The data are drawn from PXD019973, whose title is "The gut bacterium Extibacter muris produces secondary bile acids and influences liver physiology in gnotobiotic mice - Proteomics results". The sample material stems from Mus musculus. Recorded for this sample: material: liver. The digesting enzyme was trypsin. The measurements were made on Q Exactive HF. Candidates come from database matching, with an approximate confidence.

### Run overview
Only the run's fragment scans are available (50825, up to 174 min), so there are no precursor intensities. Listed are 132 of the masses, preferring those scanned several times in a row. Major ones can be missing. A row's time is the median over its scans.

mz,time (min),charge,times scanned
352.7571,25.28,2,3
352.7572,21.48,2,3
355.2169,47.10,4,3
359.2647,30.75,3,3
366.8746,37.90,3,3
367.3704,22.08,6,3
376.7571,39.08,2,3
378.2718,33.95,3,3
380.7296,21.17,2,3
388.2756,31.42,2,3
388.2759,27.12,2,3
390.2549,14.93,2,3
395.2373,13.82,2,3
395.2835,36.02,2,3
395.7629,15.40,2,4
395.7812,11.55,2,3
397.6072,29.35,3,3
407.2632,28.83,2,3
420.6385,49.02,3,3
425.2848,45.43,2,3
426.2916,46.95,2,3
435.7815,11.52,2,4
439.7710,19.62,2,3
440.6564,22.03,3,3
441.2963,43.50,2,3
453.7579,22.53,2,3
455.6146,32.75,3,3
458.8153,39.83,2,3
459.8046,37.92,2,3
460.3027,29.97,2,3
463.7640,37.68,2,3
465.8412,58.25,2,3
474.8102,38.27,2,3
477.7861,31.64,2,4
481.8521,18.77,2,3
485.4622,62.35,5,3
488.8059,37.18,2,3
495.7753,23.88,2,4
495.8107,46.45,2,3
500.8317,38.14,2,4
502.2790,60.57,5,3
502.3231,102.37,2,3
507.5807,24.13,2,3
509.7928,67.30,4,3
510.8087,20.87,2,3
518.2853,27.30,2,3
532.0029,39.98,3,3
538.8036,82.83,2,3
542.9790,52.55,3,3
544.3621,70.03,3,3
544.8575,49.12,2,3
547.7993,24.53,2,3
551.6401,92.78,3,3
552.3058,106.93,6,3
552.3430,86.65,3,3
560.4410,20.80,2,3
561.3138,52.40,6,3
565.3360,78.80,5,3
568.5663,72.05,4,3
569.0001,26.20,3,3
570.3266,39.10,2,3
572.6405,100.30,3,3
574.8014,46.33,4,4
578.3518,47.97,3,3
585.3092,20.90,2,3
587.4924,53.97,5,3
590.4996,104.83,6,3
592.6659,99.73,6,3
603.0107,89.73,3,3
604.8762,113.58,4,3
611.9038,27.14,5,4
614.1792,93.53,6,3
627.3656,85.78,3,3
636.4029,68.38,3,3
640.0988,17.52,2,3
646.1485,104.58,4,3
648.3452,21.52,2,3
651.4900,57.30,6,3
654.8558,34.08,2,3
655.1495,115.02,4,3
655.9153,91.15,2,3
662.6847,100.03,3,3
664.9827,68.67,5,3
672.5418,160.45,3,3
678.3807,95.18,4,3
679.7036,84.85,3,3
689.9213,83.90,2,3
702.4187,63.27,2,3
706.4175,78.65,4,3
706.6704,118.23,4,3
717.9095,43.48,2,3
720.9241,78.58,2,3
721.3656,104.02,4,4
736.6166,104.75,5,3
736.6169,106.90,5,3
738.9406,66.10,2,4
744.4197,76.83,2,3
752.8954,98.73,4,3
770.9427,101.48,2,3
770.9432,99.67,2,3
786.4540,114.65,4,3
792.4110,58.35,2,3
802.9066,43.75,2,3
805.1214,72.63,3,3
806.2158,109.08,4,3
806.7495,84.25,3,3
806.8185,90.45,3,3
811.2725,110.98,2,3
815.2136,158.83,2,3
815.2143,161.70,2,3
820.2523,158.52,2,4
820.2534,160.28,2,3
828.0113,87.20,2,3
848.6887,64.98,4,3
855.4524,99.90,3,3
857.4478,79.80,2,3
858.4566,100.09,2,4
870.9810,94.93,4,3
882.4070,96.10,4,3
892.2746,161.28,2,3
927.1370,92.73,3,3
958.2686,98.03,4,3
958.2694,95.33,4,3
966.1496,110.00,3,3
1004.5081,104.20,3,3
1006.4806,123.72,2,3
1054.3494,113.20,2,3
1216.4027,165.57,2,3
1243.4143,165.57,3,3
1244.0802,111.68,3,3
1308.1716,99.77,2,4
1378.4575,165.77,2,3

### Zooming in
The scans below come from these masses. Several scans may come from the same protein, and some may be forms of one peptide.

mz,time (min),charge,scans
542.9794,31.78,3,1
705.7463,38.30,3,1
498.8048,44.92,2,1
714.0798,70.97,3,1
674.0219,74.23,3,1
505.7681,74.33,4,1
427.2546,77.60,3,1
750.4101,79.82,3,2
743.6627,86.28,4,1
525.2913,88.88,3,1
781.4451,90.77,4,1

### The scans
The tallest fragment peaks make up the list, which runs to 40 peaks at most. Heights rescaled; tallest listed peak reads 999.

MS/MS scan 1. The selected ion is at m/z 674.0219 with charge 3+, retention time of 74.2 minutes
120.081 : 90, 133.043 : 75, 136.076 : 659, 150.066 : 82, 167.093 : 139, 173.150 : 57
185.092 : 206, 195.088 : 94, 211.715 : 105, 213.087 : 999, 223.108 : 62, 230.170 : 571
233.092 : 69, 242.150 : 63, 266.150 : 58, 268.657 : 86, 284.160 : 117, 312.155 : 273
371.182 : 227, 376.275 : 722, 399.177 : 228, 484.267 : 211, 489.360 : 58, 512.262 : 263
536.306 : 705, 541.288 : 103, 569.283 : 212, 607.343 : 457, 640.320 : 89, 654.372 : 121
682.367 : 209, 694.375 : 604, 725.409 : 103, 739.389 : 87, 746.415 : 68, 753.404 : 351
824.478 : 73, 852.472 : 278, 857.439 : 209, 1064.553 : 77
Ranking:
1. GFGHIGIAVPDVYSAC(cam)K(tmt) (99%)
Source protein: Lactoylglutathione lyase (Glo1, Q9CPU0)
Annotation: 376.275 -> y1; 536.306 -> y2; 268.657 -> y2^2; 607.343 -> y3; 694.375 -> y4; 857.439 -> y5; 399.177 -> b4; 512.262 -> b5; 569.283 -> b6; 682.367 -> b7; 753.404 -> b8; 852.472 -> b9; 1064.553 -> b11; 371.182 -> a4; 484.267 -> a5; 541.288 -> a6; 654.372 -> a7; 725.409 -> a8; 824.478 -> a9; 167.093 -> int. GH-28; 185.092 -> int. PD-28; 195.088 -> int. GH; 213.087 -> int. PD; 242.150 -> int. GIA; 312.155 -> int. VPD; 120.081 -> Imm-F; 133.043 -> Imm-C(cam); 136.076 -> Imm-Y; 230.170 -> whole tag

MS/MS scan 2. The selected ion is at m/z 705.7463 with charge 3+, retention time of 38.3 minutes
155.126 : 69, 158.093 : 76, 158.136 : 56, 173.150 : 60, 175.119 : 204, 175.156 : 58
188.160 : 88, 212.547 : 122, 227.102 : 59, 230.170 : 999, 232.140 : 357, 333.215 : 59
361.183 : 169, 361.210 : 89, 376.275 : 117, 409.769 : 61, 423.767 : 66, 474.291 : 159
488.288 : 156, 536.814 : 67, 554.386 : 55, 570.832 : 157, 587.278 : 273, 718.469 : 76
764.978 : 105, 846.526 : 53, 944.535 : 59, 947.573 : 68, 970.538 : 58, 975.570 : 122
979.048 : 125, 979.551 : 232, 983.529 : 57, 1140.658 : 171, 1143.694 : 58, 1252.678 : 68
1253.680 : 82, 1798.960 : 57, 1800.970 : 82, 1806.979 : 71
Ranking:
1. (tmt)-MK(tmt)QEPVK(tmt)PEEGR (99%)
Source protein: Transforming protein RhoA (Rhoa, Q9QUI0)
Annotation: 175.119 -> y1; 232.140 -> y2; 361.183 -> y3; 587.278 -> y5; 944.535 -> y6; 1140.658 -> y8; 570.832 -> y8^2; 361.210 -> b1; 718.469 -> b2; 846.526 -> b3; 423.767 -> b3^2; 975.570 -> b4; 488.288 -> b4^2; 536.814 -> b5^2; 764.978 -> b7^2; 158.093 -> y1-17; 1252.678 -> y9-17; 333.215 -> a1; 947.573 -> a4; 227.102 -> int. EP; 554.386 -> int. PVK(tmt); 230.170 -> whole tag; 1253.680 -> y9-17 iso1

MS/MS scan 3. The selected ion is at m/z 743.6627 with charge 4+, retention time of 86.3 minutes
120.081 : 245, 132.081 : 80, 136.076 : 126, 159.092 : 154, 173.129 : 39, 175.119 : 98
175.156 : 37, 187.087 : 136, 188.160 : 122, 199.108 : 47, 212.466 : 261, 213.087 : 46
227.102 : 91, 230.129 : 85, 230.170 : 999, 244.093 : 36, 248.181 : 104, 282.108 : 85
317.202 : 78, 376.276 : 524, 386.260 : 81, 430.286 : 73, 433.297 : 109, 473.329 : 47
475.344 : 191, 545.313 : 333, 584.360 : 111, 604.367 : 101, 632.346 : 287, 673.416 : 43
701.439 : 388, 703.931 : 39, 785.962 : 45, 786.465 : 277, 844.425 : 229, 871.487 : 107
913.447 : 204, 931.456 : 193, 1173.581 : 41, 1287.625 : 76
Ranking:
1. (tmt)-SIDSPDSLENIPEK(tmt)WTPEVK(tmt) (99%)
Source protein: Transforming protein RhoA (Rhoa, Q9QUI0) (or a close relative)
Annotation: 376.276 -> y1; 475.344 -> y2; 701.439 -> y4; 673.416 -> y7^2; 786.465 -> y9^2; 317.202 -> b1; 430.286 -> b2; 545.313 -> b3; 632.346 -> b4; 844.425 -> b6; 931.456 -> b7; 1173.581 -> b9; 1287.625 -> b10; 913.447 -> b7-18; 199.108 -> int. TP; 213.087 -> int. PD; 227.102 -> int. PE; 244.093 -> int. EN; 584.360 -> int. PEK(tmt); 871.487 -> int. PEK(tmt)WT; 159.092 -> Imm-W; 230.170 -> whole tag

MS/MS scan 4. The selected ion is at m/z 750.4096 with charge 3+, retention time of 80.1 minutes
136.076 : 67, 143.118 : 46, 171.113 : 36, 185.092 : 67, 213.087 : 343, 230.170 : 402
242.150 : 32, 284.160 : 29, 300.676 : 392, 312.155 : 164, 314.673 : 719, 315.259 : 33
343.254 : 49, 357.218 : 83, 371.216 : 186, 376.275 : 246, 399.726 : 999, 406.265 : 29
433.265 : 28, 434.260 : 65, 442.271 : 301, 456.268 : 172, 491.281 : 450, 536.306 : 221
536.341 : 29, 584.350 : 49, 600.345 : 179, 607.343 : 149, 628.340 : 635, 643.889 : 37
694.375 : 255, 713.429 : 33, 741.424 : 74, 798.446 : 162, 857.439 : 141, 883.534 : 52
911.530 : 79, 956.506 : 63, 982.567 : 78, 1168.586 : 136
Against scan 1, the neutral mass is about 229.16 Da heavier. Shared peaks include that scan's y1, y2, y3, y4 and y5. Moved by the same mass: that scan's b4 to 628.340, b5 to 741.424, b6 to 798.446, b7 to 911.530, b8 to 982.567.
Ranking:
1. (tmt)-GFGHIGIAVPDVYSAC(cam)K(tmt) (99%)
Source protein: Lactoylglutathione lyase (Glo1, Q9CPU0)
Annotation: 376.275 -> y1; 536.306 -> y2; 607.343 -> y3; 694.375 -> y4; 857.439 -> y5; 956.506 -> y6; 1168.586 -> y8; 434.260 -> b2; 491.281 -> b3; 628.340 -> b4; 314.673 -> b4^2; 741.424 -> b5; 371.216 -> b5^2; 798.446 -> b6; 399.726 -> b6^2; 911.530 -> b7; 456.268 -> b7^2; 982.567 -> b8; 406.265 -> a2; 600.345 -> a4; 713.429 -> a5; 883.534 -> a7; 143.118 -> int. IG-28; 171.113 -> int. IG; 185.092 -> int. PD-28; 213.087 -> int. PD; 242.150 -> int. GIA; 312.155 -> int. VPD; 136.076 -> Imm-Y; 230.170 -> whole tag

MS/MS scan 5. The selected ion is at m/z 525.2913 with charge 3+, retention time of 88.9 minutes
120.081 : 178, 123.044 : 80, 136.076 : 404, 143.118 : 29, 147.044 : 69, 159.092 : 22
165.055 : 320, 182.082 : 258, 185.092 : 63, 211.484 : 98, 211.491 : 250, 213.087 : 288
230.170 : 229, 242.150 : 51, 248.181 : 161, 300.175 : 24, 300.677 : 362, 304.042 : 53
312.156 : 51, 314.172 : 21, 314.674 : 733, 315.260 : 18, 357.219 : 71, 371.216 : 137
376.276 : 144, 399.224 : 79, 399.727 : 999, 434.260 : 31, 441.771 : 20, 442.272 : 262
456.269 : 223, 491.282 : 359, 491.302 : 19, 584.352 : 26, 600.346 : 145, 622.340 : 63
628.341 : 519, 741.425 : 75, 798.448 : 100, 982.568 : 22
Against scan 4, this peptide measures about 675.35 Da lighter. Shared peaks include scan 4's b4, b4^2, b5, b5^2, b6, b6^2, b7^2 and b8. Moved by the same mass: scan 4's y5 to 182.082 (y1 here).
Ranking:
1. (tmt)-GFGHIGIAVPDVY (99%)
Source protein: Lactoylglutathione lyase (Glo1, Q9CPU0)
Annotation: 182.082 -> y1; 434.260 -> b2; 491.282 -> b3; 628.341 -> b4; 314.674 -> b4^2; 741.425 -> b5; 371.216 -> b5^2; 798.448 -> b6; 399.727 -> b6^2; 456.269 -> b7^2; 982.568 -> b8; 600.346 -> a4; 185.092 -> int. PD-28; 213.087 -> int. PD; 242.150 -> int. GIA; 312.156 -> int. VPD; 120.081 -> Imm-F; 136.076 -> Imm-Y; 230.170 -> whole tag

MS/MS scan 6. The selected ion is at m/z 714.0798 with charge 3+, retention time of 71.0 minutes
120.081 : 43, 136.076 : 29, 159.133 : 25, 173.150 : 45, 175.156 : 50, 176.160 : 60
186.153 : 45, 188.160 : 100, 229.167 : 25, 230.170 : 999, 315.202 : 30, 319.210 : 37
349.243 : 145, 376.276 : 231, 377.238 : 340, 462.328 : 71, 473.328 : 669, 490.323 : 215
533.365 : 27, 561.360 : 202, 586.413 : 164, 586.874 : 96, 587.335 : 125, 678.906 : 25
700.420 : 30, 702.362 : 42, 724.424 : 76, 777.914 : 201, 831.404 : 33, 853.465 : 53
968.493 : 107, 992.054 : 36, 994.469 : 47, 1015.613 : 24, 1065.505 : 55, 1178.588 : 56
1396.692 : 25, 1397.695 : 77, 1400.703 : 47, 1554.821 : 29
Ranking:
1. (tmt)-FLAYEDK(tmt)NDIPK(tmt) (99%)
Source protein: Lactoylglutathione lyase (Glo1, Q9CPU0)
Annotation: 376.276 -> y1; 473.328 -> y2; 586.413 -> y3; 586.874 -> y6^2; 377.238 -> b1; 490.323 -> b2; 561.360 -> b3; 724.424 -> b4; 853.465 -> b5; 968.493 -> b6; 1554.821 -> b9; 777.914 -> b9^2; 349.243 -> a1; 462.328 -> a2; 533.365 -> a3; 587.335 -> int. DK(tmt)N; 700.420 -> int. K(tmt)NDI; 702.362 -> int. DK(tmt)ND; 120.081 -> Imm-F; 136.076 -> Imm-Y; 230.170 -> whole tag

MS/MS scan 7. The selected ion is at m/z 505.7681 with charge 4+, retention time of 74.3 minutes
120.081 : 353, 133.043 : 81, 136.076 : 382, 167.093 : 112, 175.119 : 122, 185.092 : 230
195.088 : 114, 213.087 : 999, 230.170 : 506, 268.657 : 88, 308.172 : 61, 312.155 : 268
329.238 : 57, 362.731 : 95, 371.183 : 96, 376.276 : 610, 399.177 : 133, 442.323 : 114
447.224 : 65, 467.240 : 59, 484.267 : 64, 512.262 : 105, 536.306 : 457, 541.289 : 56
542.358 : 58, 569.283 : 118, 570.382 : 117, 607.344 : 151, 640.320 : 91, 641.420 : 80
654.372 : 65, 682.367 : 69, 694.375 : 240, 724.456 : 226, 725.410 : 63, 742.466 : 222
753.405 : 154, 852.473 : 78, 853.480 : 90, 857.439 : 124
Same neutral mass as scan 1, in a different charge state and at about the same time. Shared peaks include that scan's b8, b9, y1, y2, y2^2, y3, y4 and y5.
Ranking:
1. GFGHIGIAVPDVYSAC(cam)K(tmt) (99%)
Source protein: Lactoylglutathione lyase (Glo1, Q9CPU0)
Annotation: 376.276 -> y1; 536.306 -> y2; 268.657 -> y2^2; 607.344 -> y3; 694.375 -> y4; 857.439 -> y5; 399.177 -> b4; 512.262 -> b5; 569.283 -> b6; 682.367 -> b7; 753.405 -> b8; 852.473 -> b9; 371.183 -> a4; 484.267 -> a5; 541.289 -> a6; 654.372 -> a7; 725.410 -> a8; 167.093 -> int. GH-28; 185.092 -> int. PD-28; 195.088 -> int. GH; 213.087 -> int. PD; 308.172 -> int. GHI; 312.155 -> int. VPD; 120.081 -> Imm-F; 133.043 -> Imm-C(cam); 136.076 -> Imm-Y; 230.170 -> whole tag

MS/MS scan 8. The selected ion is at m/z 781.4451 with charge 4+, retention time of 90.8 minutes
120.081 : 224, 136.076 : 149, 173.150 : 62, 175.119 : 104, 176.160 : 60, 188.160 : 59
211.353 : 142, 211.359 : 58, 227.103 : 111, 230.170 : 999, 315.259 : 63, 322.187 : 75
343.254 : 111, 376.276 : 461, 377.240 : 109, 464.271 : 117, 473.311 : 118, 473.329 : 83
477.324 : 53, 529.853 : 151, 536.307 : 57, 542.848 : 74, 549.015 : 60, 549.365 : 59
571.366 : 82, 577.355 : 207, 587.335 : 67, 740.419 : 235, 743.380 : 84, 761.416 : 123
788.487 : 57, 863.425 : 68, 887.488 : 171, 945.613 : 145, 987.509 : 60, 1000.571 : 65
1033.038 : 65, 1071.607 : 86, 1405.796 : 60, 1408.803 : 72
Ranking:
1. (tmt)-FSLYFLAYEDK(tmt)NDIPK(tmt)DK(tmt) (99%)
Source protein: Lactoylglutathione lyase (Glo1, Q9CPU0)
Annotation: 376.276 -> y1; 945.613 -> y4; 473.311 -> y4^2; 529.853 -> y5^2; 549.015 -> y8^3; 377.240 -> b1; 464.271 -> b2; 577.355 -> b3; 740.419 -> b4; 887.488 -> b5; 1000.571 -> b6; 1071.607 -> b7; 1033.038 -> b13^2; 549.365 -> a3; 587.335 -> int. DK(tmt)N; 120.081 -> Imm-F; 136.076 -> Imm-Y; 230.170 -> whole tag

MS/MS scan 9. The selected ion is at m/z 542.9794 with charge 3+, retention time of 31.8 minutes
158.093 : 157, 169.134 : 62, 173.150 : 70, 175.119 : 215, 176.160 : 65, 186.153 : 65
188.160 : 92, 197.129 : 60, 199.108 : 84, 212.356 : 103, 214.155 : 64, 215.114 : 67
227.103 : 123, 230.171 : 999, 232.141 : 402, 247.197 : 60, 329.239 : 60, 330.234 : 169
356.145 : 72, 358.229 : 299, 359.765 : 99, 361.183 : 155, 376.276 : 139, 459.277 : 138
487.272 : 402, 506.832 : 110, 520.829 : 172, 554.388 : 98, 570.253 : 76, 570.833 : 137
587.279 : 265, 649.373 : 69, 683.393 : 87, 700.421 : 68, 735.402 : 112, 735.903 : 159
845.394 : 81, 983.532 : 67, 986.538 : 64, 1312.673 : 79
Relative to scan 2, this peptide measures about 488.30 Da lighter. The peaks in common include that scan's y1, y2, y3, y5 and y8^2. Shifted by that mass, divided by the ion's charge: scan 2's b3 to 358.229 (b1 here), b4 to 487.272 (b2 here), b7^2 to 520.829 (b5^2 here).
Ranking:
1. (tmt)-QEPVK(tmt)PEEGR (99%)
Source protein: Transforming protein RhoA (Rhoa, Q9QUI0)
Annotation: 175.119 -> y1; 232.141 -> y2; 361.183 -> y3; 587.279 -> y5; 570.833 -> y8^2; 358.229 -> b1; 487.272 -> b2; 683.393 -> b4; 520.829 -> b5^2; 158.093 -> y1-17; 215.114 -> y2-17; 570.253 -> y5-17; 330.234 -> a1; 459.277 -> a2; 169.134 -> int. PV-28; 197.129 -> int. PV; 199.108 -> int. EP-28; 227.103 -> int. EP; 356.145 -> int. PEE; 554.388 -> int. PVK(tmt); 230.171 -> whole tag

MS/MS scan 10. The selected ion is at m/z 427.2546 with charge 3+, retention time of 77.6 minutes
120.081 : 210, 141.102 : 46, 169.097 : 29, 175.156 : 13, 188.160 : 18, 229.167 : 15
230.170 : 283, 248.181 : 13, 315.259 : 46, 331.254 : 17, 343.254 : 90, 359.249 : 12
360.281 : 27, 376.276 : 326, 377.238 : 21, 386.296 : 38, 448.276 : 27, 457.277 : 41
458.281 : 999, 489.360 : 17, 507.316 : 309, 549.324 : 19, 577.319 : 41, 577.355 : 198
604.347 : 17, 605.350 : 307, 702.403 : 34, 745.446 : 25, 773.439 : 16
Ranking:
1. (tmt)-LDFPAMK(tmt) (99%)
Source protein: Lactoylglutathione lyase (Glo1, Q9CPU0)
Annotation: 376.276 -> y1; 507.316 -> y2; 343.254 -> b1; 458.281 -> b2; 605.350 -> b3; 702.403 -> b4; 773.439 -> b5; 359.249 -> y1-17; 315.259 -> a1; 577.355 -> a3; 745.446 -> a5; 141.102 -> int. PA-28; 169.097 -> int. PA; 120.081 -> Imm-F; 230.170 -> whole tag

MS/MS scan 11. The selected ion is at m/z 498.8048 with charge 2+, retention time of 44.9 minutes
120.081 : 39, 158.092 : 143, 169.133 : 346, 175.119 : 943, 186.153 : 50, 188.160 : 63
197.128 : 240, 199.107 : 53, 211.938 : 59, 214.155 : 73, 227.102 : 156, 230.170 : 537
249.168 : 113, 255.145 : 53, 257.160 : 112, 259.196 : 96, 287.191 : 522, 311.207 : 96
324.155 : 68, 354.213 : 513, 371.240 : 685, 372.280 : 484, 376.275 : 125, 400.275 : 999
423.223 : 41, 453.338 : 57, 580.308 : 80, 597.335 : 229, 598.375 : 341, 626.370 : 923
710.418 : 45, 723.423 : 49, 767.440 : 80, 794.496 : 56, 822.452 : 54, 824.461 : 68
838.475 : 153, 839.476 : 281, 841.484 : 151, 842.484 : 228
Ranking:
1. (tmt)-GEIPPVR (15%)
2. (tmt)-GIEPPVR (10%)
These differ by one swap of neighbours.
Source protein: Ropporin-1 (Ropn1, Q9ESG2), if the peptide is right
Annotation (first sequence): 175.119 -> y1; 371.240 -> y3; 710.418 -> y6; 287.191 -> b1; 626.370 -> b4; 723.423 -> b5; 158.092 -> y1-17; 257.160 -> y2-17; 354.213 -> y3-17; 259.196 -> a1; 598.375 -> a4; 169.133 -> int. PV-28; 197.128 -> int. PV; 230.170 -> whole tag

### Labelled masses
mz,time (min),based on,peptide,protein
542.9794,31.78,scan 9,(tmt)-QEPVK(tmt)PEEGR,Rhoa
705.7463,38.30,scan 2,(tmt)-MK(tmt)QEPVK(tmt)PEEGR,Rhoa
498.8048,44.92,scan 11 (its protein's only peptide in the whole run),(tmt)-GEIPPVR (only a guess),"Ropn1, if the peptide is right (rests on one peptide)"
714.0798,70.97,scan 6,(tmt)-FLAYEDK(tmt)NDIPK(tmt),Glo1
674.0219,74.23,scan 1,GFGHIGIAVPDVYSAC(cam)K(tmt),Glo1
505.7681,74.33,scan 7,GFGHIGIAVPDVYSAC(cam)K(tmt),Glo1
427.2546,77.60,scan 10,(tmt)-LDFPAMK(tmt),Glo1
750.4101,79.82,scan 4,(tmt)-GFGHIGIAVPDVYSAC(cam)K(tmt),Glo1
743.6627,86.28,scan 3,(tmt)-SIDSPDSLENIPEK(tmt)WTPEVK(tmt),Rhoa (or a close relative)
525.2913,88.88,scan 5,(tmt)-GFGHIGIAVPDVY,Glo1
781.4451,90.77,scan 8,(tmt)-FSLYFLAYEDK(tmt)NDIPK(tmt)DK(tmt),Glo1

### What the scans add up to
- Scans 1, 4, 5, 6, 7, 8 and 10: 5 peptides of Lactoylglutathione lyase (Glo1, Q9CPU0). These scans cover residues 61-85 and 124-140 of its 184 residues.
- Scans 2, 3 and 9: 3 peptides of Transforming protein RhoA (Rhoa, Q9QUI0). These scans cover residues 85-104 and 134-145 of its 193 residues. 1 of the peptides could also come from a close relative.